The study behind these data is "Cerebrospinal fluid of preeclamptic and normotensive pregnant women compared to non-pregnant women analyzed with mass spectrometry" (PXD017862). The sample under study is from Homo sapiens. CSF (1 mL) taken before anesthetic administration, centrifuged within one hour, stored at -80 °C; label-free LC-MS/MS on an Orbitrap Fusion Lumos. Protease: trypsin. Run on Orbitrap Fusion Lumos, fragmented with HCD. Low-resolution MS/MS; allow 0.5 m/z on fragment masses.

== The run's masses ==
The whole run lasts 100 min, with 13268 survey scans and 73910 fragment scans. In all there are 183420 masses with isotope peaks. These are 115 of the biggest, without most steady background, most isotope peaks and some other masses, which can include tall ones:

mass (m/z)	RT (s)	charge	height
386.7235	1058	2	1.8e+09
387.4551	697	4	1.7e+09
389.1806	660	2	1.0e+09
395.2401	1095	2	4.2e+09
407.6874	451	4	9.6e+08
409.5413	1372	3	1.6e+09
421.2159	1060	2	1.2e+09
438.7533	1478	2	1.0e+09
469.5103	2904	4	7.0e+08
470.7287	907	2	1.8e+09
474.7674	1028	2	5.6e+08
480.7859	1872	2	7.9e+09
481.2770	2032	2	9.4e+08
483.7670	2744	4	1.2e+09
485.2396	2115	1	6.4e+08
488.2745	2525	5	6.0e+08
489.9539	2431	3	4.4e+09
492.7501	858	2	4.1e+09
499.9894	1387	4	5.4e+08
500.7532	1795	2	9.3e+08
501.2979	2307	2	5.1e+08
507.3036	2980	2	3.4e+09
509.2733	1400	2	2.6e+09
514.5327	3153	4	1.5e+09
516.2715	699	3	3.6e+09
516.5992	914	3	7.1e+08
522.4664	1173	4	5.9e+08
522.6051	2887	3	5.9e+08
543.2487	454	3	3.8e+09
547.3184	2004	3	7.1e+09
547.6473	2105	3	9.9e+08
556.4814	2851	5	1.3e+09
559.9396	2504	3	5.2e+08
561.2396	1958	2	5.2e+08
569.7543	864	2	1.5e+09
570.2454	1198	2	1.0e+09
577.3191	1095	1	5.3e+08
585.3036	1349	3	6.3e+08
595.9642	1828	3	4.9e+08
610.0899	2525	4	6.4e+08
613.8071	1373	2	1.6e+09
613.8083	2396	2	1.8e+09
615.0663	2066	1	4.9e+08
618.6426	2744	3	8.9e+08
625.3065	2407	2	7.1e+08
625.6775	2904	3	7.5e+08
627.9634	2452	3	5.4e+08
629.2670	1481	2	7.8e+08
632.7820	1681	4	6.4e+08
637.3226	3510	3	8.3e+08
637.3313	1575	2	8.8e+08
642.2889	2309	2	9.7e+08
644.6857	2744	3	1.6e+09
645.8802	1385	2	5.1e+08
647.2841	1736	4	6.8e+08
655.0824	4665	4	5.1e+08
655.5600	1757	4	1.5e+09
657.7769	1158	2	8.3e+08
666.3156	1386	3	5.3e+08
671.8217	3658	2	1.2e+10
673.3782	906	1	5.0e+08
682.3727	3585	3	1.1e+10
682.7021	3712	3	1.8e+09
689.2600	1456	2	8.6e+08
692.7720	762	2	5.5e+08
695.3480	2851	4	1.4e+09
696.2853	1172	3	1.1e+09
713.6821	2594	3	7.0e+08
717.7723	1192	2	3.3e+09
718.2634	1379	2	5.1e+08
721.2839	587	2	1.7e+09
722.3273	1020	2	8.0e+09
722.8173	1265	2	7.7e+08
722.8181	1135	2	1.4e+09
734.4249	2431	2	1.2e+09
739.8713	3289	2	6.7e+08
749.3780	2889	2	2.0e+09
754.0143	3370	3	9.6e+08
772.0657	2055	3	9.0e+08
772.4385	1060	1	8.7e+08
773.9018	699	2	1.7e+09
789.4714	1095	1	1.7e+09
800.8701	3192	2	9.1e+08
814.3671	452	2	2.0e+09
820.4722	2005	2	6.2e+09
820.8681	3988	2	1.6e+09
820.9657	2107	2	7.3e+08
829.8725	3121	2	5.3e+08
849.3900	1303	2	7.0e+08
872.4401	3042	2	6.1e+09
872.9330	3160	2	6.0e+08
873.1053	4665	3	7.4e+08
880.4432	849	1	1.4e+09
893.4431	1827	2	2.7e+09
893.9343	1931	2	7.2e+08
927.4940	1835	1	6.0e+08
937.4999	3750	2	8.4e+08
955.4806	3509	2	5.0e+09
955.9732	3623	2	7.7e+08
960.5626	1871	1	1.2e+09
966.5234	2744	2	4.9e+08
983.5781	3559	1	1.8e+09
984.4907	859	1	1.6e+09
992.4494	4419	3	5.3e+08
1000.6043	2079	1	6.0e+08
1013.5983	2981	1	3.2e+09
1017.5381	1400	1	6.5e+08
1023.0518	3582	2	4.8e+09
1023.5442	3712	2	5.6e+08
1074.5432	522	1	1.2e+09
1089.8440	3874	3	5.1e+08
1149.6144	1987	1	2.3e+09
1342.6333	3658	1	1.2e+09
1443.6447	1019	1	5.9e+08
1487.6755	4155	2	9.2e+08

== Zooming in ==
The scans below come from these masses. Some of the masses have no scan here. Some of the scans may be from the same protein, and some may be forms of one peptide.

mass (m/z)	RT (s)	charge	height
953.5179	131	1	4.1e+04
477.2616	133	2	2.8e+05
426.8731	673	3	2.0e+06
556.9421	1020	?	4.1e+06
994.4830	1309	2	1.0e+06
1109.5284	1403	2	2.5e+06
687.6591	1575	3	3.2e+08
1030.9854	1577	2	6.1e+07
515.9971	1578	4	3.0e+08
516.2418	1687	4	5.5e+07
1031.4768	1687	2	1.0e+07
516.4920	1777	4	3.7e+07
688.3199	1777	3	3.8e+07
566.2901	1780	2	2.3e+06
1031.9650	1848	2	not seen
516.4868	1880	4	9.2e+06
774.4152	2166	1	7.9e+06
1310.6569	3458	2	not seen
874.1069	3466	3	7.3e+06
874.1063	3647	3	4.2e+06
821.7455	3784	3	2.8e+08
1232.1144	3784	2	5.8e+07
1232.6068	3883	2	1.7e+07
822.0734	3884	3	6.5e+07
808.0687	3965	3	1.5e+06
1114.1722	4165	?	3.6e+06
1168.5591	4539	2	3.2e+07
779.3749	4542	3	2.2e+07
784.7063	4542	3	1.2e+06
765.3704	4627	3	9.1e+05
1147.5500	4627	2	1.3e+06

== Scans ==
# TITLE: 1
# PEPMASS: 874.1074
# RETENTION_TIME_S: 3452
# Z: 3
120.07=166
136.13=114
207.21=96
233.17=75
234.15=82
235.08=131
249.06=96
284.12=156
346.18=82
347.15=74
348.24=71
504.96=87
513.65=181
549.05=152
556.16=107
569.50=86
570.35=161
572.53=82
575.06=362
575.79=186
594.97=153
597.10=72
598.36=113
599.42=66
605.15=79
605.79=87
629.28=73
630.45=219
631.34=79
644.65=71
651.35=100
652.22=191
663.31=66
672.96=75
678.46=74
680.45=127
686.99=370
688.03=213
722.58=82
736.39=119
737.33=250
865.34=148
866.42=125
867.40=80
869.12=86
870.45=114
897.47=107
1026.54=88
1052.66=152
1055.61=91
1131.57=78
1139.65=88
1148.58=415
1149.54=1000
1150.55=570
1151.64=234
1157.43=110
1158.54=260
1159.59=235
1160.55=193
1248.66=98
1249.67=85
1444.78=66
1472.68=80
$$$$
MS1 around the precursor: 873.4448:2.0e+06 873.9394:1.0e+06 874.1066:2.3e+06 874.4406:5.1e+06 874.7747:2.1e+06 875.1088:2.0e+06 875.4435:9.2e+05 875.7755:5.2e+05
Peak labels: 120.07 is imm. F | 136.13 is imm. Y | 234.15 is y2 | 513.65 is b8++ | 570.35 is b9++ | 575.06 is y10++ | 678.46 is b11-H2O++ | 680.45 is y6 | 686.99 is b11++ | 737.33 is y7 | 865.34 is y8 | 897.47 is b7 | 1026.54 is b8 | 1131.57 is y10-NH3 | 1139.65 is b9 | 1148.58 is y10 | 1472.68 is b12
Peptide matches:
1. RKAFC(cam)SFQ(deam)IYAVPWQGTMTLSK: 0.55
2. RKAFC(cam)SFQIYAVPWQ(deam)GTMTLSK: 0.40
The peaks do not settle the modification site.
Protein: Cystatin-C (CST3, P01034)

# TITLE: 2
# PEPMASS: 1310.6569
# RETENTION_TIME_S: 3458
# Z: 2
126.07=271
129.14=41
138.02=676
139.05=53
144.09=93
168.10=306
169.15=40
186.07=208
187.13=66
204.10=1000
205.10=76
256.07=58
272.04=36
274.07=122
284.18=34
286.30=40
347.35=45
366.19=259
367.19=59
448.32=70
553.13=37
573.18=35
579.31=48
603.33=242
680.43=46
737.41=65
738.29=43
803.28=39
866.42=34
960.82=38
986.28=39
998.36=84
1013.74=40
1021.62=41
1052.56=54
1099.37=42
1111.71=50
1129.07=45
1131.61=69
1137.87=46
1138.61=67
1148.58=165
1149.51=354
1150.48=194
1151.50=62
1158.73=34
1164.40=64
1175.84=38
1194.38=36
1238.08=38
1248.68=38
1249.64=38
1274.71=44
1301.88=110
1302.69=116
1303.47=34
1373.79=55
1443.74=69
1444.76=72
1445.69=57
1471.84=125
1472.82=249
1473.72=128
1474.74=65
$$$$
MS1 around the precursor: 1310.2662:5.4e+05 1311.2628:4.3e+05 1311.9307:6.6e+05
Peak labels: 347.35 is y3 | 448.32 is y4 | 579.31 is y5 | 680.43 is y6 | 737.41 is y7 | 866.42 is y8 | 1052.56 is y9 | 1131.61 is y10-H2O | 1138.61 is b9 | 1149.51 is y10 | 1150.48 is y10 13C | 1248.68 is y11 | 1443.74 is a12 | 1471.84 is b12
Peptide matches:
1. RKAFC(cam)SFQIYAVPWQ(deam)GTMTLSK: 0.98
Protein: Cystatin-C (CST3, P01034)

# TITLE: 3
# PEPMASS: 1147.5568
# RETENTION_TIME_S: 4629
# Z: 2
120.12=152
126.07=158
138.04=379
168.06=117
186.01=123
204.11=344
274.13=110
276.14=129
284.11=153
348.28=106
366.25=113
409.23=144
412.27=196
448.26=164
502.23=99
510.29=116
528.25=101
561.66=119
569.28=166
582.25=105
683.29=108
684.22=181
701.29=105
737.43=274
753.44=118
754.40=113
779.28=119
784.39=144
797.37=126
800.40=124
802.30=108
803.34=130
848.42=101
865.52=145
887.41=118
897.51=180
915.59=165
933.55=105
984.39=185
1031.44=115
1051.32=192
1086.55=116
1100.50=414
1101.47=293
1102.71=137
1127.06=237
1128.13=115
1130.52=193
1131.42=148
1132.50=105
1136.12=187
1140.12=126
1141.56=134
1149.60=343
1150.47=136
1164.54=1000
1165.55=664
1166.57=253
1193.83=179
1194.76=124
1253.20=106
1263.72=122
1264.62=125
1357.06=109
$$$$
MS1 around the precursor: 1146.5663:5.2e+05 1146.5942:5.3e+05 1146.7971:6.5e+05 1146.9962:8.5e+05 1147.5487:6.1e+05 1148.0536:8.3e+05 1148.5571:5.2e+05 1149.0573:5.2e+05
Peak labels: 120.12 is imm. F | 409.23 is b4 | 448.26 is y4 | 528.25 is a5 | 684.22 is b6 | 737.43 is y7 | 779.28 is b7-H2O | 797.37 is b7 | 848.42 is y8-NH3 | 865.52 is y8 | 1031.44 is b9 | 1130.52 is b10 | 1131.42 is b10 13C | 1164.54 is y10 | 1165.55 is y10 13C | 1263.72 is y11
Peptide matches:
1. AFCSFQIYAVP(ox)WQGTMTLSK: 0.65
Protein: Cystatin-C (CST3, P01034), if the peptide is right

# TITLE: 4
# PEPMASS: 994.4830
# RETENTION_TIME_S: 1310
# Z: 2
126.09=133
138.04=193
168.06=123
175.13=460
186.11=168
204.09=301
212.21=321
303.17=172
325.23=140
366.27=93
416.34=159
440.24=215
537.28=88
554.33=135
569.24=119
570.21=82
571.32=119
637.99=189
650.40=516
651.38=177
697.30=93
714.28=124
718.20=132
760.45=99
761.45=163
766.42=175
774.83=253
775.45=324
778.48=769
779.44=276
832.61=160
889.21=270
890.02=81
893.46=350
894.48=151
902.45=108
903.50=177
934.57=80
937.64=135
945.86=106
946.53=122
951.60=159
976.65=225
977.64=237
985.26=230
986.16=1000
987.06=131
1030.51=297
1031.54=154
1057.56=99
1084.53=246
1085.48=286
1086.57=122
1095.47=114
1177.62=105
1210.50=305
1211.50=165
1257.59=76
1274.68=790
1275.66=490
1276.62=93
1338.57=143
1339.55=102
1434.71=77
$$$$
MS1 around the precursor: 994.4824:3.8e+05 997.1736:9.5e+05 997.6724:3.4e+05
Peak labels: 175.13 is y1 | 212.21 is b2 | 303.17 is y2 | 325.23 is b3 | 416.34 is y3 | 440.24 is b4 | 537.28 is b5-NH3 | 554.33 is b5 | 637.99 is y10++ | 650.40 is y5 | 651.38 is y5 13C | 697.30 is b6-NH3 | 714.28 is b6 | 760.45 is y6-H2O | 761.45 is y6-NH3 | 774.83 is y12++ | 778.48 is y6 | 779.44 is y6 13C | 832.61 is y13++ | 889.21 is y14++ | 893.46 is y7 | 894.48 is y7 13C | 1030.51 is y8 | 1031.54 is y8 13C | 1095.47 is b9 | 1177.62 is y9 | 1210.50 is b10 | 1211.50 is b10 13C | 1257.59 is y10-NH3 | 1274.68 is y10 | 1275.66 is y10 13C | 1338.57 is b11 | 1339.55 is b11 13C | 1434.71 is y11
Peptide matches:
1. PNLDNC(cam)PFHDQPHLKR: 0.99
Protein: Cystatin-C (CST3, P01034)

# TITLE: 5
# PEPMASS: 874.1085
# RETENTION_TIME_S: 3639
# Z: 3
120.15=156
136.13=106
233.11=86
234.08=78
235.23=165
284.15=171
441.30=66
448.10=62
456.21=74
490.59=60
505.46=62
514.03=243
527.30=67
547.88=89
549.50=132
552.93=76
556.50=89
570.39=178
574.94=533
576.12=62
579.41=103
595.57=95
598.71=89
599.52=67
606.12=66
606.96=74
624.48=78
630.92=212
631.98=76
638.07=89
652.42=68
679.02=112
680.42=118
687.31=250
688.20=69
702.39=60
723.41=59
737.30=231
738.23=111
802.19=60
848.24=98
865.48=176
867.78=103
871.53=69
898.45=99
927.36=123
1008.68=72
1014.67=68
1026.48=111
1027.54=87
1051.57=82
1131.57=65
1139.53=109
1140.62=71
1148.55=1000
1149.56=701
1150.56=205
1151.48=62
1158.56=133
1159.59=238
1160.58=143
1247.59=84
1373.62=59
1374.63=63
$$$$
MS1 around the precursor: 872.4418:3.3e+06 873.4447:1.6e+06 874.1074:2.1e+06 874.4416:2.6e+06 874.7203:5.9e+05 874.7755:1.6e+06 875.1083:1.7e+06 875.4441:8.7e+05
Same neutral mass as scan 2, in a different charge state, but 3 min later. A modification may sit on another residue here, which would move the fragments between the two sites. Shared peaks include scan 2's y5, y6 and y7.
Peak labels: 120.15 is imm. F | 136.13 is imm. Y | 514.03 is b8++ | 570.39 is b9++ | 574.94 is y10++ | 579.41 is y5 | 624.48 is y11++ | 680.42 is y6 | 687.31 is b11++ | 737.30 is y7 | 738.23 is y7 13C | 865.48 is y8 | 1026.48 is b8 | 1027.54 is b8 13C | 1051.57 is y9 | 1131.57 is y10-NH3 | 1139.53 is b9 | 1140.62 is b9 13C | 1148.55 is y10 | 1149.56 is y10 13C | 1159.59 is y20-H2O++ | 1247.59 is y11 | 1373.62 is b11 | 1374.63 is b11 13C
Peptide matches:
1. RKAFC(cam)SFQ(deam)IYAVPWQGTMTLSK: 0.60
2. R(cit)KAFC(cam)SFQIYAVPWQGTMTLSK: 0.20
The peaks do not settle the modification site.
Protein: Cystatin-C (CST3, P01034), if the peptide is right

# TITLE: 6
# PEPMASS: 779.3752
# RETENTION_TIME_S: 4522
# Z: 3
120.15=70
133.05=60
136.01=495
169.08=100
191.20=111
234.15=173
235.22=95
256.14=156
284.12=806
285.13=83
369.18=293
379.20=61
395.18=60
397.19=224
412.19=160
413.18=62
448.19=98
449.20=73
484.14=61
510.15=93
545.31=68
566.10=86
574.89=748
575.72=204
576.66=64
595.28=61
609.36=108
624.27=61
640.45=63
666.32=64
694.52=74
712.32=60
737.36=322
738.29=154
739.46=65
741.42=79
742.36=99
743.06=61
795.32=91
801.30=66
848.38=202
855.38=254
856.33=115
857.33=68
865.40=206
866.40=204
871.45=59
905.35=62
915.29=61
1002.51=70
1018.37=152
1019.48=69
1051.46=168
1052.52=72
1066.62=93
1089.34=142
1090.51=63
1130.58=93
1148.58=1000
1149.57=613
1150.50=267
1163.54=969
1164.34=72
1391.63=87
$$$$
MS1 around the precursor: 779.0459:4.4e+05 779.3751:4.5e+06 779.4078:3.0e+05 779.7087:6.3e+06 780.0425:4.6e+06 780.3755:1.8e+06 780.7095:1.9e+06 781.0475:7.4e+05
Compared with scan 2, this peptide measures about 284.20 Da lighter. Recurring here: scan 2's y4 and y7. Shifted by that mass: that scan's y10 to 865.40 (y8 here).
Peak labels: 120.15 is imm. F | 136.01 is imm. Y | 234.15 is y2 | 369.18 is y7++ | 379.20 is b3 | 448.19 is y4 | 574.89 is y10++ | 624.27 is y11++ | 737.36 is y7 | 738.29 is y7 13C | 741.42 is y13++ | 742.36 is b6 | 848.38 is y8-NH3 | 855.38 is b7 | 856.33 is b7 13C | 865.40 is y8 | 1018.37 is b8 | 1019.48 is b8 13C | 1051.46 is y9 | 1052.52 is y9 13C | 1089.34 is b9 | 1090.51 is b9 13C | 1148.58 is y10 | 1149.57 is y10 13C
Peptide matches:
1. AFC(cam)SFQ(deam)IYAVPWQGTMTLSK: 0.95
Protein: Cystatin-C (CST3, P01034)

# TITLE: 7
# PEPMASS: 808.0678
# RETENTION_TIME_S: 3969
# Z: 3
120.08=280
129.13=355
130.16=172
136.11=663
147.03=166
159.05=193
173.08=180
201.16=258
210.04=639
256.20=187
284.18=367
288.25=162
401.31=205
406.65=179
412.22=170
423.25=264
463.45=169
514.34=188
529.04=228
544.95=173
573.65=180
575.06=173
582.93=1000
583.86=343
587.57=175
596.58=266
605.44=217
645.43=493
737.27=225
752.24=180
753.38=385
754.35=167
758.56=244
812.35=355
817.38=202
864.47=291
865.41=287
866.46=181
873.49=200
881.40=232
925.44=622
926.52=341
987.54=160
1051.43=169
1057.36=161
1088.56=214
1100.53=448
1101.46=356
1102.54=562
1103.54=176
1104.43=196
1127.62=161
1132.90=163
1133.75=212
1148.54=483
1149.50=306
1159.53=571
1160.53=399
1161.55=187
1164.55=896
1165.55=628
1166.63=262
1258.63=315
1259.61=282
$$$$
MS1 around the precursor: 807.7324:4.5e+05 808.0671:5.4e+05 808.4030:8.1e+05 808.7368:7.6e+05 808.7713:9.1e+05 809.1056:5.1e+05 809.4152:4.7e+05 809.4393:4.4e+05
Peak labels: 120.08 is imm. F | 129.13 is y1-H2O | 136.11 is imm. Y | 147.03 is y1 | 159.05 is imm. W | 406.65 is b7++ | 463.45 is b8++ | 544.95 is b9++ | 582.93 is y10++ | 753.38 is y7 | 754.35 is y7 13C | 812.35 is b7 | 881.40 is y8 | 925.44 is b8 | 926.52 is b8 13C | 1088.56 is b9 | 1159.53 is b10 | 1160.53 is b10 13C | 1164.55 is y10 | 1165.55 is y10 13C | 1258.63 is b11 | 1259.61 is b11 13C
Peptide matches:
1. KAFCSFQIYAVPWQGTM(ox)TLSK: 0.90
Protein: Cystatin-C (CST3, P01034)

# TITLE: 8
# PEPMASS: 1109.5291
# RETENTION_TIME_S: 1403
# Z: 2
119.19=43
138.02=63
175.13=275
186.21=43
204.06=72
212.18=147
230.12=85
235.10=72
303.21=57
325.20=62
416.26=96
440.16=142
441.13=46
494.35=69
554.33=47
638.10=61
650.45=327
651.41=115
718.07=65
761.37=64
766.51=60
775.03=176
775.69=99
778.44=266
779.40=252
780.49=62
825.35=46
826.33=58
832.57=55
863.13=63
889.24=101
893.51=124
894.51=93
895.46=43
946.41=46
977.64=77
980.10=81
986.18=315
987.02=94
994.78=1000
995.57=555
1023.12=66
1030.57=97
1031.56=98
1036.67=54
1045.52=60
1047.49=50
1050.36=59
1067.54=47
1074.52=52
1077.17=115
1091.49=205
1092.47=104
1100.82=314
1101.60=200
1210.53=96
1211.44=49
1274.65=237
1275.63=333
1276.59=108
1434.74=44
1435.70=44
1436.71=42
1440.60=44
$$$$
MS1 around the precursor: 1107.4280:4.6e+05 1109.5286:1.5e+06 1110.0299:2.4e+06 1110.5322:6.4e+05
Against scan 4, this peptide measures about 230.09 Da heavier. Shared peaks include that scan's y2, y3, y5, y6, y7, y8, y10 and y11. Shifted by that mass: that scan's b10 to 1440.60 (b12 here).
Peak labels: 175.13 is y1 | 212.18 is b2-H2O | 230.12 is b2 | 303.21 is y2 | 416.26 is y3 | 554.33 is b5 | 650.45 is y5 | 718.07 is y11++ | 761.37 is y6-NH3 | 778.44 is y6 | 893.51 is y7 | 946.41 is y15++ | 986.18 is y16-H2O++ | 994.78 is y16++ | 1030.57 is y8 | 1100.82 is precursor-H2O++ | 1274.65 is y10 | 1434.74 is y11 | 1435.70 is y11 13C | 1440.60 is b12
Peptide matches:
1. TQPNLDN(deam)C(cam)PFHDQPHLKR: 0.70
2. TQPNLDNC(cam)PFHDQ(deam)PHLKR: 0.10
3. TQPNLDNC(cam)PFHDQPHLKR with an M+1 precursor: 0.10
Protein: Cystatin-C (CST3, P01034)

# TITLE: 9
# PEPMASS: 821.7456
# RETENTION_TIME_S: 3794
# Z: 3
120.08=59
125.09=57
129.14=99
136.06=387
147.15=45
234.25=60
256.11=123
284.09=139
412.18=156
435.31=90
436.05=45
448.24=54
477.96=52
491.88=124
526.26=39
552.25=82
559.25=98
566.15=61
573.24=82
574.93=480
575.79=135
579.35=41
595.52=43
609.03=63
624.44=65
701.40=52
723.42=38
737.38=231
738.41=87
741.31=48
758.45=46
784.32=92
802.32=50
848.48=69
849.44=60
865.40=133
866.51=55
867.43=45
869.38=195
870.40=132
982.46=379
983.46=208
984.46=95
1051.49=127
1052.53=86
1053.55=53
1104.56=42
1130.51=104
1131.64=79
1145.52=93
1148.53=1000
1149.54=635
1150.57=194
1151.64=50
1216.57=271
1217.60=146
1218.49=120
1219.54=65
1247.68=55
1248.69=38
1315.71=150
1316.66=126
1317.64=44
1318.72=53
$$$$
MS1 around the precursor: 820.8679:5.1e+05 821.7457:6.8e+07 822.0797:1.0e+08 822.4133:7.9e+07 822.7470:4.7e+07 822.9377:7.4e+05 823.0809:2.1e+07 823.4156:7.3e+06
Compared with scan 6, the neutral mass is about 127.11 Da heavier. Recurring here: scan 6's y2, y4, y7, y8, y9, y10, y10++ and y11++. Moved by the same mass: scan 6's b6 to 869.38 (b7 here), b7 to 982.46 (b8 here), b8 to 1145.52 (b9 here), b9 to 1216.57 (b10 here).
Peak labels: 120.08 is imm. F | 129.14 is y1-H2O | 136.06 is imm. Y | 147.15 is y1 | 234.25 is y2 | 435.31 is b7++ | 448.24 is y4 | 491.88 is b8++ | 526.26 is y9++ | 573.24 is b9++ | 574.93 is y10++ | 579.35 is y5 | 609.03 is b10++ | 624.44 is y11++ | 737.38 is y7 | 738.41 is y7 13C | 848.48 is y8-NH3 | 865.40 is y8 | 866.51 is y8 13C | 869.38 is b7 | 870.40 is b7 13C | 982.46 is b8 | 983.46 is b8 13C | 1051.49 is y9 | 1052.53 is y9 13C | 1130.51 is y10-H2O | 1131.64 is y10-H2O 13C | 1145.52 is b9 | 1148.53 is y10 | 1149.54 is y10 13C | 1216.57 is b10 | 1217.60 is b10 13C | 1247.68 is y11 | 1248.69 is y11 13C | 1315.71 is b11 | 1316.66 is b11 13C | 1318.72 is y12
Peptide matches:
1. KAFC(cam)SFQIYAVPWQGTMTLSK: 0.99
Protein: Cystatin-C (CST3, P01034)

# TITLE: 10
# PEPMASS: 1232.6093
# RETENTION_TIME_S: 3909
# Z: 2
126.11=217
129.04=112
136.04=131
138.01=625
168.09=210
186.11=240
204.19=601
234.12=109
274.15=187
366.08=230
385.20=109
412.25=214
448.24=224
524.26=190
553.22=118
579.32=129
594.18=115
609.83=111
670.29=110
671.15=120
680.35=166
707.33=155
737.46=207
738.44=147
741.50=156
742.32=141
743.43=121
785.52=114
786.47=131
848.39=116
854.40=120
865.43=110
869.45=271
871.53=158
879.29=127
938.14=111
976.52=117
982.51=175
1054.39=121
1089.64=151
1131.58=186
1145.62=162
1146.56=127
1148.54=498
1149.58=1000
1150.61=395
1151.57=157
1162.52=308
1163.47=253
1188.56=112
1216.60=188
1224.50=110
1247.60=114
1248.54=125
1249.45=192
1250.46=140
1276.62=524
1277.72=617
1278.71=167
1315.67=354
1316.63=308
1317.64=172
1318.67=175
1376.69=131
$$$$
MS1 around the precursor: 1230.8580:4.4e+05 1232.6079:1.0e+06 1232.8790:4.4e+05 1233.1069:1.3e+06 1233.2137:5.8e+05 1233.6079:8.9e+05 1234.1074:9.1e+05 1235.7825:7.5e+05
Peak labels: 129.04 is y1-H2O | 136.04 is imm. Y | 234.12 is y2 | 448.24 is y4 | 579.32 is y5 | 594.18 is b5 | 680.35 is y6 | 737.46 is y7 | 741.50 is b6 or y13++ | 848.39 is y8-NH3 | 865.43 is y8 | 869.45 is b7 | 982.51 is b8 | 1131.58 is y10-NH3 | 1145.62 is b9 | 1146.56 is b9 13C | 1148.54 is y10 | 1188.56 is a10 | 1216.60 is b10 | 1247.60 is y11 | 1315.67 is b11 | 1316.63 is b11 13C | 1318.67 is y12
Peptide matches:
1. KAFC(cam)SFQIYAVPWQGTMTLSK with an M+1 precursor: 0.90
Protein: Cystatin-C (CST3, P01034)

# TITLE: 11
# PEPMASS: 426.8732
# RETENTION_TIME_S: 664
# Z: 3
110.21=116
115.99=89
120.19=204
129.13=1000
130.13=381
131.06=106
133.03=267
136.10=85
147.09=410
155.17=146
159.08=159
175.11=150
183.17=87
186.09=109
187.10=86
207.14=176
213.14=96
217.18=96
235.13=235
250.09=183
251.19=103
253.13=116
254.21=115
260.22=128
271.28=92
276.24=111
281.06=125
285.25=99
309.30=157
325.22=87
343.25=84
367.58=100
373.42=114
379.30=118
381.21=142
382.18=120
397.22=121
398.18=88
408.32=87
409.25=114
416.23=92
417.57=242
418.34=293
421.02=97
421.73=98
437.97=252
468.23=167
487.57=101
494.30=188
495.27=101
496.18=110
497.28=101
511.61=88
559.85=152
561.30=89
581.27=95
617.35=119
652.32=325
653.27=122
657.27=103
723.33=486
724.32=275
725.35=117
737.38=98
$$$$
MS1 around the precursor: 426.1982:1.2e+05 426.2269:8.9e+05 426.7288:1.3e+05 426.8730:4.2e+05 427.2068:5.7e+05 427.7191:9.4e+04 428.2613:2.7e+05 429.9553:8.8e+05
Peak labels: 110.21 is imm. H | 120.19 is imm. F | 129.13 is y1-H2O | 133.03 is a1 | 147.09 is y1 | 260.22 is y2 | 397.22 is y3 | 421.02 is precursor-H2O+++ | 437.97 is y7++ | 494.30 is y4 | 559.85 is y9++ | 657.27 is b5 | 737.38 is y6
Peptide matches:
1. C(cam)PFHDQPHLK: 0.99
Protein: Cystatin-C (CST3, P01034)

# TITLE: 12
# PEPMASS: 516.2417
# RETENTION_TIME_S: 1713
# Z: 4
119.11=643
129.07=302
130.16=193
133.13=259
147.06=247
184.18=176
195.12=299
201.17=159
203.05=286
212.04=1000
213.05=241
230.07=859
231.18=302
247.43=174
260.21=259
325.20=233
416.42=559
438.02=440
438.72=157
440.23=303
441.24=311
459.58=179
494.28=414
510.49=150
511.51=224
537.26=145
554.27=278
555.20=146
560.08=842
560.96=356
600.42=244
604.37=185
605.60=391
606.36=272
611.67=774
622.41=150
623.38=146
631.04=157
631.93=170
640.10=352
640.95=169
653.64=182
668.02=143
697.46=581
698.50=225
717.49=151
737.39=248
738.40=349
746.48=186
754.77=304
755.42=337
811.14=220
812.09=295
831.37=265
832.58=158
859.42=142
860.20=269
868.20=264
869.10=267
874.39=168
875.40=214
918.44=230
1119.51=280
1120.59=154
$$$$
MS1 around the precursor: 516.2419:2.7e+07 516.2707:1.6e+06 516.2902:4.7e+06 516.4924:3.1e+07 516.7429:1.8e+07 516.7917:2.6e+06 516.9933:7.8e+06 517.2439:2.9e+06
Compared with scan 11, this peptide measures about 783.34 Da heavier. The peaks in common include that scan's y1, y2, y4 and y9++.
Peak labels: 129.07 is y1-H2O | 147.06 is y1 | 212.04 is b2-H2O | 230.07 is b2 | 260.21 is y2 | 441.24 is b4 | 494.28 is y4 | 537.26 is b5-NH3 | 554.27 is b5 | 560.08 is y9++ | 611.67 is y15+++ | 640.10 is y10++ | 697.46 is y11++ | 738.40 is y6 | 754.77 is y12++ | 859.42 is y14-H2O++ | 875.40 is y7 | 1119.51 is y9 | 1120.59 is y9 13C
Peptide matches:
1. TQPNLDNC(cam)PFHDQ(deam)PHLK: 0.80
2. TQPNLDN(deam)C(cam)PFHDQPHLK: 0.10
The peaks do not settle the modification site.
Protein: Cystatin-C (CST3, P01034)

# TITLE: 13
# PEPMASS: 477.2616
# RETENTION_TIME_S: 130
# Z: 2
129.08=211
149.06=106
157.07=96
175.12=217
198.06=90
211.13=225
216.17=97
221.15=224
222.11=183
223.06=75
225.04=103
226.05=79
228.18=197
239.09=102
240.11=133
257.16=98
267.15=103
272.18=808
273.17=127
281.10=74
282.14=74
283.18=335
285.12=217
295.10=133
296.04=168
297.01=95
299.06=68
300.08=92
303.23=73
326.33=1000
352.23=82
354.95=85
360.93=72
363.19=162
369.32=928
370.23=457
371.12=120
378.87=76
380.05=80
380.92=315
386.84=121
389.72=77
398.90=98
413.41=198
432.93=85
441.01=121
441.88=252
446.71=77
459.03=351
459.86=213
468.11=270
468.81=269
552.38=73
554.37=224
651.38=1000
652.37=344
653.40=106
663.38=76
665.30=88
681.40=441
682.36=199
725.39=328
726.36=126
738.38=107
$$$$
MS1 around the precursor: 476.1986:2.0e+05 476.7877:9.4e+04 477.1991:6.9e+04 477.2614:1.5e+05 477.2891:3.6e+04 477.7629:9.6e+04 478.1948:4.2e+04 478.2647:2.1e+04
Peak labels: 129.08 is b2 | 157.07 is y1-H2O | 175.12 is y1 | 198.06 is b3-H2O | 216.17 is b3 | 272.18 is y2 | 285.12 is b4-H2O | 303.23 is b4 | 326.33 is y6++ | 352.23 is y3-NH3 | 369.32 is y3 | 413.41 is y8++ | 441.88 is y9++ | 554.37 is y5 | 651.38 is y6 | 652.37 is y6 13C | 665.30 is b8-NH3 | 738.38 is y7
Peptide matches:
1. AGSSPGKPPR: 0.99
Protein: Cystatin-C (CST3, P01034)

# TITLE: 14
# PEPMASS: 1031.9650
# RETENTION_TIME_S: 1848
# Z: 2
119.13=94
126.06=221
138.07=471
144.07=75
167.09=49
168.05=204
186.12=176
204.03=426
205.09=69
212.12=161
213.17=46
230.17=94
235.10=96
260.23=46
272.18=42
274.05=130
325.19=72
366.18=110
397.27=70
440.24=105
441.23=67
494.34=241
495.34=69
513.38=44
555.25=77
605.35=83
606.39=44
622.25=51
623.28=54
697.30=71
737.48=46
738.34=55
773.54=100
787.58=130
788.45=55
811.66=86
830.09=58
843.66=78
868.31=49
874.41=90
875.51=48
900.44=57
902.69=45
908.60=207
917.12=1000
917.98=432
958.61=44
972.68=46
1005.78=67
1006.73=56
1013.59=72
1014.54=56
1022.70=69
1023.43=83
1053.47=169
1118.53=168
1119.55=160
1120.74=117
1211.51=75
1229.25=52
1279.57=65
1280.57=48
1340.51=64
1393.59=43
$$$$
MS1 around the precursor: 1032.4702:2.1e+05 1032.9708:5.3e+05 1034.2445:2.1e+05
Relative to scan 11, this peptide measures about 784.32 Da heavier. Recurring here: that scan's y2, y3 and y4.
Peak labels: 212.12 is b2-H2O | 230.17 is b2 | 260.23 is y2 | 397.27 is y3 | 494.34 is y4 | 495.34 is y4 13C | 555.25 is b5 | 605.35 is y5-H2O | 623.28 is y5 | 697.30 is y11++ | 738.34 is y6 | 811.66 is y13++ | 908.60 is y15-H2O++ | 917.12 is y15++ | 1279.57 is y10 | 1280.57 is y10 13C | 1393.59 is y11
Peptide matches:
1. TQPN(deam)LDNC(cam)PFHDQ(deam)PHLK: 0.60
2. TQ(deam)PNLDNC(cam)PFHDQ(deam)PHLK: 0.05
3. TQPNLDNC(cam)PFHDQ(deam)PHLK with an M+1 precursor: 0.05
Protein: Cystatin-C (CST3, P01034), if the peptide is right

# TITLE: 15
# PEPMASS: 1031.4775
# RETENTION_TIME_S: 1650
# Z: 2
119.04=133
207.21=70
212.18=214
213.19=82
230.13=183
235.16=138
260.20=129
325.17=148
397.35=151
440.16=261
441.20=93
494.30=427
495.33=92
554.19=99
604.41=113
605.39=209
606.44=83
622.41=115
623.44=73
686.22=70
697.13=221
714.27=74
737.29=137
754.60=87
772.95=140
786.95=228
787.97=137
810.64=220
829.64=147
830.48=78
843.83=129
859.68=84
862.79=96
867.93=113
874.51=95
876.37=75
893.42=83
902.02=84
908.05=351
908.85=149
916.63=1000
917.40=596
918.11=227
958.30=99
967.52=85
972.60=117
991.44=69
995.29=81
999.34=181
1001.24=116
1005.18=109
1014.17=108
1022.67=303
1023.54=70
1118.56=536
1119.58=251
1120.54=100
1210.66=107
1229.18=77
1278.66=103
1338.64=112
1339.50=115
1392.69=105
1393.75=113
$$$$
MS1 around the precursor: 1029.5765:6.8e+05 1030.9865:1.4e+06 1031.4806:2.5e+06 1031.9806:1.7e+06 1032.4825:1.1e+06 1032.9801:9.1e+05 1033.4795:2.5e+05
Compared with scan 11, this peptide measures about 783.34 Da heavier. Recurring here: scan 11's y2, y3, y4 and y6.
Peak labels: 212.18 is b2-H2O | 230.13 is b2 | 260.20 is y2 | 397.35 is y3 | 441.20 is b4 | 494.30 is y4 | 495.33 is y4 13C | 554.19 is b5 | 604.41 is y5-H2O | 605.39 is y5-NH3 | 606.44 is y5-NH3 13C | 622.41 is y5 | 737.29 is y6 | 874.51 is y7 | 902.02 is b15++ | 908.05 is y15-H2O++ | 916.63 is y15++ | 1022.67 is precursor-H2O++ | 1118.56 is y9 | 1119.58 is y9 13C | 1278.66 is y10 | 1393.75 is y11
Peptide matches:
1. TQPNLDN(deam)C(cam)PFHDQPHLK: 0.60
2. TQPNLDNC(cam)PFHDQPHLK with an M+1 precursor: 0.25
3. TQPN(deam)LDNC(cam)PFHDQPHLK: 0.05
Protein: Cystatin-C (CST3, P01034)

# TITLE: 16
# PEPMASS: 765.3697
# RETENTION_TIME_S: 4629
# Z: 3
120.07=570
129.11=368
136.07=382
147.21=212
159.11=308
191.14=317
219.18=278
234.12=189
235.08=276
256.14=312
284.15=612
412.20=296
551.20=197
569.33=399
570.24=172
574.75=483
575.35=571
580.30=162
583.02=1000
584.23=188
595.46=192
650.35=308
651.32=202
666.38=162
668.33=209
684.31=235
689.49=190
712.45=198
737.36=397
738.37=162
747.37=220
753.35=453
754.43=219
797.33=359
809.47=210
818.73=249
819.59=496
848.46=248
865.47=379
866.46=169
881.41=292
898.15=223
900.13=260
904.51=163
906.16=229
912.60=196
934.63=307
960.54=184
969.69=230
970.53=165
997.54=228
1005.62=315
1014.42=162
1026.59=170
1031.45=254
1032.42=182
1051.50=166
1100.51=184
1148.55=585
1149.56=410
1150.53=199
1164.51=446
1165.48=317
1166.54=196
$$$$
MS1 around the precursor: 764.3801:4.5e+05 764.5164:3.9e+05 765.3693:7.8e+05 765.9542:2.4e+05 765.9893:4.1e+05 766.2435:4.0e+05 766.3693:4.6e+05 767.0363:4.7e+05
Relative to scan 7, this peptide measures about 128.09 Da lighter. Recurring here: scan 7's y1, y10 and y10++. Shifted by that mass: scan 7's b7 to 684.31 (b6 here), b8 to 797.33 (b7 here), b9 to 960.54 (b8 here), b10 to 1031.45 (b9 here).
Peak labels: 120.07 is imm. F | 129.11 is y1-H2O | 136.07 is imm. Y | 147.21 is y1 | 159.11 is imm. W | 191.14 is a2 | 219.18 is b2 | 234.12 is y2 | 583.02 is y10++ | 668.33 is y12++ | 684.31 is b6 | 737.36 is y7 | 738.37 is y7 13C | 797.33 is b7 | 848.46 is y8-NH3 | 865.47 is y8 | 866.46 is y8 13C | 960.54 is b8 | 1014.42 is b9-NH3 | 1031.45 is b9 | 1032.42 is b9 13C | 1051.50 is y9 | 1164.51 is y10 | 1165.48 is y10 13C
Peptide matches:
1. AFCSFQIYAVP(ox)WQGTMTLSK: 0.55
2. AFCSFQIYAVPWQGTM(ox)TLSK: 0.40
The peaks do not settle the modification site.
Protein: Cystatin-C (CST3, P01034)

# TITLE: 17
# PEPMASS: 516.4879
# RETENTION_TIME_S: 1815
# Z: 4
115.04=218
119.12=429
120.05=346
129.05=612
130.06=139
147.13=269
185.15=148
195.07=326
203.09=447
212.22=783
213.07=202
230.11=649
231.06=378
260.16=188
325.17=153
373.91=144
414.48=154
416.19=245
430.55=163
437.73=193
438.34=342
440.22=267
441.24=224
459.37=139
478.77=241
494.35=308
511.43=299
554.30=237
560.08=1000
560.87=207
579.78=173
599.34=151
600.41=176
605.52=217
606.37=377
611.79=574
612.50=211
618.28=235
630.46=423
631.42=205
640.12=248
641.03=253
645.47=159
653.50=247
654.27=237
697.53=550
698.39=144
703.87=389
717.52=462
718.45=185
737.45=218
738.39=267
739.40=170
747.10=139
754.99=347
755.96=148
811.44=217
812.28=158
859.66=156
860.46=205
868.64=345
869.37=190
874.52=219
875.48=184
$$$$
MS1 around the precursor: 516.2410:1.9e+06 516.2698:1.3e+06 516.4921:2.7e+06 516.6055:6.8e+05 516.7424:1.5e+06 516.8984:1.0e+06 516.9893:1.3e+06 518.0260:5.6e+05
Peak labels: 129.05 is y1-H2O | 147.13 is y1 | 230.11 is b2 | 260.16 is y2 | 494.35 is y4 | 511.43 is y8++ | 560.08 is y9++ | 579.78 is y14+++ | 697.53 is y11++ | 737.45 is y6 | 754.99 is y12++ | 811.44 is y13++ | 869.37 is y14++ | 874.52 is y7
Peptide matches:
1. TQPN(deam)LDN(deam)C(cam)PFHDQPHLK: 0.25
2. TQPNLDN(deam)C(cam)PFHDQ(deam)PHLK: 0.25
3. TQPN(deam)LDNC(cam)PFHDQ(deam)PHLK: 0.25
4. TQ(deam)PNLDN(deam)C(cam)PFHDQPHLK: 0.10
The peaks do not settle the modification site.
Protein: Cystatin-C (CST3, P01034)

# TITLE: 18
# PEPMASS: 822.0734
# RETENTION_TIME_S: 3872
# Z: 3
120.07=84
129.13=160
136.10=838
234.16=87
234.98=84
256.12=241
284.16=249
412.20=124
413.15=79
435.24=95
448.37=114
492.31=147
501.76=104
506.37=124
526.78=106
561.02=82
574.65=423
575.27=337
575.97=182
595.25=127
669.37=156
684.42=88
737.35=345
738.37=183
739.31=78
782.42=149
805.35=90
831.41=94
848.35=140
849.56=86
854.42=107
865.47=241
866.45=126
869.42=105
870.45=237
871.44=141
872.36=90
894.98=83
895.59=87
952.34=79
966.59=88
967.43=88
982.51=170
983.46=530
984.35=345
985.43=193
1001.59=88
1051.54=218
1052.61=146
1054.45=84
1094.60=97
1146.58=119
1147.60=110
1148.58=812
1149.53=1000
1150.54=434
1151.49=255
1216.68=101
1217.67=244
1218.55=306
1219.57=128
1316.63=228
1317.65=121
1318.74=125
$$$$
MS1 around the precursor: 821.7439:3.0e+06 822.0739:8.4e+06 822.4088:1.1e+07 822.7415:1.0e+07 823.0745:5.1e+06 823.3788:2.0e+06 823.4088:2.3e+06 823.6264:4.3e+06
Against scan 9, the neutral mass is about 0.98 Da heavier. The peaks in common include scan 9's y2, y4, y7, y8, y9, y10, y10++ and y12.
Peak labels: 120.07 is imm. F | 129.13 is y1-H2O | 136.10 is imm. Y | 234.16 is y2 | 448.37 is y4 | 492.31 is b8++ | 574.65 is y10++ | 737.35 is y7 | 738.37 is y7 13C | 865.47 is y8 | 866.45 is y8 13C | 870.45 is b7 | 871.44 is b7 13C | 983.46 is b8 | 984.35 is b8 13C | 1051.54 is y9 | 1052.61 is y9 13C | 1146.58 is b9 | 1148.58 is y10 | 1217.67 is b10 | 1316.63 is b11 | 1317.65 is b11 13C | 1318.74 is y12
Peptide matches:
1. KAFC(cam)SFQ(deam)IYAVPWQGTMTLSK: 0.75
Protein: Cystatin-C (CST3, P01034), if the peptide is right

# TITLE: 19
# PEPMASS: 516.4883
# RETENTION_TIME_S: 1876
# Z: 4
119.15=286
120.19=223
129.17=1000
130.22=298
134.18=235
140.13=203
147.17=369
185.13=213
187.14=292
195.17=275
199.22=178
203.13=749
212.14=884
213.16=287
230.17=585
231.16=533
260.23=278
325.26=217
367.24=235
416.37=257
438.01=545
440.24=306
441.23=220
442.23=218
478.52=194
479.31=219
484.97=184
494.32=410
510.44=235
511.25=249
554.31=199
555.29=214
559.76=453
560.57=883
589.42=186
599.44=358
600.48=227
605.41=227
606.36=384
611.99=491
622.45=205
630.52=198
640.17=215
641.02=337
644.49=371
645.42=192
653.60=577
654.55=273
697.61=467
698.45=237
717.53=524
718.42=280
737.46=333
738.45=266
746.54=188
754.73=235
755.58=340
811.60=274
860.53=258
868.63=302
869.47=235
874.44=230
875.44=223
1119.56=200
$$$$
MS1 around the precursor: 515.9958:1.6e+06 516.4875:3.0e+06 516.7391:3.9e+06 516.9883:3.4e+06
Against scan 11, this peptide measures about 784.33 Da heavier. The peaks in common include scan 11's y1, y2, y4, y6, y7++ and y9++.
Peak labels: 129.17 is y1-H2O | 147.17 is y1 | 199.22 is y3++ | 212.14 is b2-H2O | 230.17 is b2 | 260.23 is y2 | 438.01 is y7++ | 494.32 is y4 | 511.25 is y8++ | 555.29 is b5 | 559.76 is y9++ | 605.41 is y5-NH3 | 622.45 is y5 | 640.17 is y10++ | 697.61 is y11++ | 737.46 is y6 | 811.60 is y13++ | 874.44 is y7
Peptide matches:
1. TQPN(deam)LDN(deam)C(cam)PFHDQPHLK: 0.60
2. TQ(deam)PNLDN(deam)C(cam)PFHDQPHLK: 0.10
3. TQPN(deam)LDNC(cam)PFHDQ(deam)PHLK: 0.10
4. TQPNLDN(deam)C(cam)PFHDQ(deam)PHLK: 0.05
The peaks do not settle the modification site.
Protein: Cystatin-C (CST3, P01034)

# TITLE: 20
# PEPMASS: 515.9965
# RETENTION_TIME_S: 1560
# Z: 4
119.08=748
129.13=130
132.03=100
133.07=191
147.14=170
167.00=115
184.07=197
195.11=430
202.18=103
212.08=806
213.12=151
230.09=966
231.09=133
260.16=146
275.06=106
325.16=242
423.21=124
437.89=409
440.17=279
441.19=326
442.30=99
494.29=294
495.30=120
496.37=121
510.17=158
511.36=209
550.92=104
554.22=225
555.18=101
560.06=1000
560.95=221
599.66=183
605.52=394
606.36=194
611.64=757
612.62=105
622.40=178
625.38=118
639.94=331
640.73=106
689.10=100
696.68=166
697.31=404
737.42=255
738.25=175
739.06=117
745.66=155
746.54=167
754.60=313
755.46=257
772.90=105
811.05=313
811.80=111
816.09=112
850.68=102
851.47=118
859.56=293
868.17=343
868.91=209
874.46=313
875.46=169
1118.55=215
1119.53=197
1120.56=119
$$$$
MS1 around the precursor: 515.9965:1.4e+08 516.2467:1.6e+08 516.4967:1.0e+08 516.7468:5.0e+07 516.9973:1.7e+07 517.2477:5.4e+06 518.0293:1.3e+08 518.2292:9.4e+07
Compared with scan 11, the neutral mass is about 782.36 Da heavier. The peaks in common include scan 11's y1, y2, y4, y6, y7++ and y9++.
Peak labels: 129.13 is y1-H2O | 147.14 is y1 | 202.18 is a2 | 212.08 is b2-H2O | 230.09 is b2 | 260.16 is y2 | 423.21 is b4-H2O | 437.89 is y7++ | 441.19 is b4 | 442.30 is b4 13C | 494.29 is y4 | 495.30 is y4 13C | 511.36 is y8++ | 550.92 is y9-H2O++ | 554.22 is b5 | 555.18 is b5 13C | 560.06 is y9++ | 611.64 is y15+++ | 622.40 is y5 | 639.94 is y10++ | 697.31 is y11++ | 737.42 is y6 | 754.60 is y12++ | 811.05 is y13++ | 868.17 is y14++ | 874.46 is y7 | 875.46 is y7 13C | 1118.55 is y9
Peptide matches:
1. TQPNLDNC(cam)PFHDQPHLK: 0.99
Protein: Cystatin-C (CST3, P01034)

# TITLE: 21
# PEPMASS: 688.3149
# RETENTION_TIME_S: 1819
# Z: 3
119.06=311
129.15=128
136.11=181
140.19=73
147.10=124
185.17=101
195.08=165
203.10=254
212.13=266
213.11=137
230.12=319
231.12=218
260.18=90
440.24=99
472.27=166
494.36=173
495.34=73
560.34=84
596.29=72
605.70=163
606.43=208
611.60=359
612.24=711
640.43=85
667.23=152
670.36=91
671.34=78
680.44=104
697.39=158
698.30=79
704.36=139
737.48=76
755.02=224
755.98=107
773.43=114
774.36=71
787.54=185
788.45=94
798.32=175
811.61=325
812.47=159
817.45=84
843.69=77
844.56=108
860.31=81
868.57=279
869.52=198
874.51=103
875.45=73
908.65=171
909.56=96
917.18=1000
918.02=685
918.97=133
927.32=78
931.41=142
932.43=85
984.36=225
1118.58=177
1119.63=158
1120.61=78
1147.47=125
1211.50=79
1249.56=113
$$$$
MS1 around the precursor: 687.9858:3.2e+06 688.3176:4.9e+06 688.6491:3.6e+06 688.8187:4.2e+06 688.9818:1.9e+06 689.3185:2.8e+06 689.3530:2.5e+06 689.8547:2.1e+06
Relative to scan 20, the neutral mass is about 1.97 Da heavier. The peaks in common include scan 20's b2, y1, y2, y4, y9++, y10++, y11++ and y12++.
Peak labels: 129.15 is y1-H2O | 147.10 is y1 | 212.13 is b2-H2O | 230.12 is b2 | 260.18 is y2 | 494.36 is y4 | 495.34 is y4 13C | 560.34 is y9++ | 612.24 is y15+++ | 640.43 is y10++ | 670.36 is b6 | 697.39 is y11++ | 755.02 is y12++ | 811.61 is y13++ | 908.65 is y15-H2O++ | 917.18 is y15++ | 927.32 is b8-NH3
Peptide matches:
1. TQPN(deam)LDNC(cam)PFHDQ(deam)PHLK: 0.60
2. TQPN(deam)LDN(deam)C(cam)PFHDQPHLK: 0.15
3. TQ(deam)PNLDNC(cam)PFHDQ(deam)PHLK: 0.10
The peaks do not settle the modification site.
Protein: Cystatin-C (CST3, P01034)

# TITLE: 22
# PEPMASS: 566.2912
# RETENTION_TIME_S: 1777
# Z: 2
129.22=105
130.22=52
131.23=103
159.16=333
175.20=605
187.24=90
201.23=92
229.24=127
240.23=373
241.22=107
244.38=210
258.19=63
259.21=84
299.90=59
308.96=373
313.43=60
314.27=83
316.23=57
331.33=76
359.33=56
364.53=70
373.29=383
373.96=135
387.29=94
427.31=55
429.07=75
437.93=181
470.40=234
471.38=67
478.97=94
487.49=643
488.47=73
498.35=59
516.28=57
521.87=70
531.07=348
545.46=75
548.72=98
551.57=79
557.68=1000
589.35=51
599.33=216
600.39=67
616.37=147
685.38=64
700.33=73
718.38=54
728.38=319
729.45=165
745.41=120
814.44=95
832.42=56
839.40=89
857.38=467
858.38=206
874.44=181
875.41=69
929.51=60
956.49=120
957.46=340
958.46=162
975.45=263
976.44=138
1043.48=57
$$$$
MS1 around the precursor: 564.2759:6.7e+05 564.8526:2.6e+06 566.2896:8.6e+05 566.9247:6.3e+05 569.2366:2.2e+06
Peak labels: 131.23 is a2 | 159.16 is b2 | 175.20 is y1 | 240.23 is b3-H2O | 258.19 is b3 | 308.96 is y5++ | 314.27 is y2-NH3 | 331.33 is y2 | 359.33 is a4 | 373.29 is y6++ | 387.29 is b4 | 437.93 is y7++ | 470.40 is y4-NH3 or b9-H2O++ | 487.49 is y4 or y8++ | 498.35 is b5-H2O | 516.28 is b5 | 521.87 is y9-H2O++ | 531.07 is y9++ | 557.68 is precursor-H2O++ | 599.33 is y5-NH3 | 600.39 is y5-NH3 13C | 616.37 is y5 | 728.38 is y6-NH3 | 729.45 is y6-NH3 13C | 745.41 is y6 | 874.44 is y7 | 875.41 is y7 13C | 929.51 is a9 | 956.49 is y8-NH3 | 957.46 is b9 | 958.46 is b9 13C | 1043.48 is y9-NH3
Peptide matches:
1. ASVEEEGVRR: 0.99
Protein: Cystatin-C (CST3, P01034)

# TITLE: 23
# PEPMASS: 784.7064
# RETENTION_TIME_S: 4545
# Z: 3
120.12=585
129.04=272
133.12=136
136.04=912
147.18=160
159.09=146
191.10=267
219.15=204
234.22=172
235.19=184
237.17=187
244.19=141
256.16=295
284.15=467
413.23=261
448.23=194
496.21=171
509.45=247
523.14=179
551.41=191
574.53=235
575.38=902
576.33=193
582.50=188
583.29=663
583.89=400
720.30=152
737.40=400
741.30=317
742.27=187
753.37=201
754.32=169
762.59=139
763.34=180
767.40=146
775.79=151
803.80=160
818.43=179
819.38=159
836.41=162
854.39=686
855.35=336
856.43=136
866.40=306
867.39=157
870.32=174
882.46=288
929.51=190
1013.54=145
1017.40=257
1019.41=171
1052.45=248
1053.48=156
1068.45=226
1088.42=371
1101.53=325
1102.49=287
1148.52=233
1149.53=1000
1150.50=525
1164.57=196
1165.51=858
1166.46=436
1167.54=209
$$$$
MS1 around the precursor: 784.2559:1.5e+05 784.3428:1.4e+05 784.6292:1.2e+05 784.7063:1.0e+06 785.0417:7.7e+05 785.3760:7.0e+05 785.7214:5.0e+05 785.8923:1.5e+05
Against scan 6, this peptide measures about 15.99 Da heavier. Shared peaks include scan 6's y2 and y4. Moved by the same mass, divided by the ion's charge: scan 6's y7 to 753.37, y10++ to 583.29.
Peak labels: 120.12 is imm. F | 129.04 is y1-H2O | 136.04 is imm. Y | 147.18 is y1 | 159.09 is imm. W | 191.10 is a2 | 219.15 is b2 | 234.22 is y2 | 448.23 is y4 | 583.29 is y10++ | 741.30 is b6 | 742.27 is b6 13C | 753.37 is y7 | 836.41 is b7-H2O | 854.39 is b7 | 855.35 is b7 13C | 870.32 is y15++ or b15-H2O++ | 882.46 is y8 | 1017.40 is b8 | 1068.45 is y9 | 1088.42 is b9 | 1148.52 is y10-NH3 | 1165.51 is y10 | 1166.46 is y10 13C
Peptide matches:
1. AFC(cam)SFQIYAVPWQ(deam)GTM(ox)TLSK: 0.65
2. AFC(cam)SFQIYAVP(ox)WQ(deam)GTMTLSK: 0.25
The peaks do not settle the modification site.
Protein: Cystatin-C (CST3, P01034)

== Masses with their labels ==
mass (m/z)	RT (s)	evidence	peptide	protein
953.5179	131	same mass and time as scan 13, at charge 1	AGSSPGKPPR	CST3
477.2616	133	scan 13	AGSSPGKPPR	CST3
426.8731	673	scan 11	C(cam)PFHDQPHLK	CST3
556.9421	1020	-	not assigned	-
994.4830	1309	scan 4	PNLDNC(cam)PFHDQPHLKR	CST3
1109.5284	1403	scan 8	TQPNLDN(deam)C(cam)PFHDQPHLKR (modification uncertain)	CST3
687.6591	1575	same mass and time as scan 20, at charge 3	TQPNLDNC(cam)PFHDQPHLK	CST3
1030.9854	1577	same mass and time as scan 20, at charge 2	TQPNLDNC(cam)PFHDQPHLK	CST3
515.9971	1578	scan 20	TQPNLDNC(cam)PFHDQPHLK	CST3
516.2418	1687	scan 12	TQPNLDNC(cam)PFHDQ(deam)PHLK (site uncertain)	CST3
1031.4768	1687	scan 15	TQPNLDN(deam)C(cam)PFHDQPHLK (modification uncertain)	CST3
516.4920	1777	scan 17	TQPN(deam)LDN(deam)C(cam)PFHDQPHLK (site uncertain)	CST3
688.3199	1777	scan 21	TQPN(deam)LDNC(cam)PFHDQ(deam)PHLK (site uncertain)	CST3
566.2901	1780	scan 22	ASVEEEGVRR	CST3
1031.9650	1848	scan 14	TQPN(deam)LDNC(cam)PFHDQ(deam)PHLK (uncertain)	CST3, if the peptide is right
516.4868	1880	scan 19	TQPN(deam)LDN(deam)C(cam)PFHDQPHLK (site uncertain)	CST3
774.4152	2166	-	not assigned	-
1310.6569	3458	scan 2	RKAFC(cam)SFQIYAVPWQ(deam)GTMTLSK	CST3
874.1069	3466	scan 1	RKAFC(cam)SFQ(deam)IYAVPWQGTMTLSK (site uncertain)	CST3
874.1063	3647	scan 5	RKAFC(cam)SFQ(deam)IYAVPWQGTMTLSK (uncertain)	CST3, if the peptide is right
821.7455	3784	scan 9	KAFC(cam)SFQIYAVPWQGTMTLSK	CST3
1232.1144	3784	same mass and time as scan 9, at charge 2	KAFC(cam)SFQIYAVPWQGTMTLSK	CST3
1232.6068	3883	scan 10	KAFC(cam)SFQIYAVPWQGTMTLSK with an M+1 precursor	CST3
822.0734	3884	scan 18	KAFC(cam)SFQ(deam)IYAVPWQGTMTLSK (uncertain)	CST3, if the peptide is right
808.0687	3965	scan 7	KAFCSFQIYAVPWQGTM(ox)TLSK	CST3
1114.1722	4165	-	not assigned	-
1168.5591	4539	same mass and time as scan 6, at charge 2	AFC(cam)SFQ(deam)IYAVPWQGTMTLSK	CST3
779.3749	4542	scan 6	AFC(cam)SFQ(deam)IYAVPWQGTMTLSK	CST3
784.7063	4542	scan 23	AFC(cam)SFQIYAVPWQ(deam)GTM(ox)TLSK (site uncertain)	CST3
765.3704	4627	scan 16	AFCSFQIYAVP(ox)WQGTMTLSK (site uncertain)	CST3
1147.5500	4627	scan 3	AFCSFQIYAVP(ox)WQGTMTLSK (uncertain)	CST3, if the peptide is right

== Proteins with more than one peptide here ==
- Scans 1, 2, 4, 6, 7, 8, 9, 10, 11, 12, 13, 15, 16, 17, 19, 20, 21, 22 and 23: 9 peptides of Cystatin-C (CST3, P01034). These scans cover residues 25-34, 42-51 and 102-140 of its 146 residues. Scans 3, 5, 14 and 18 may belong here too.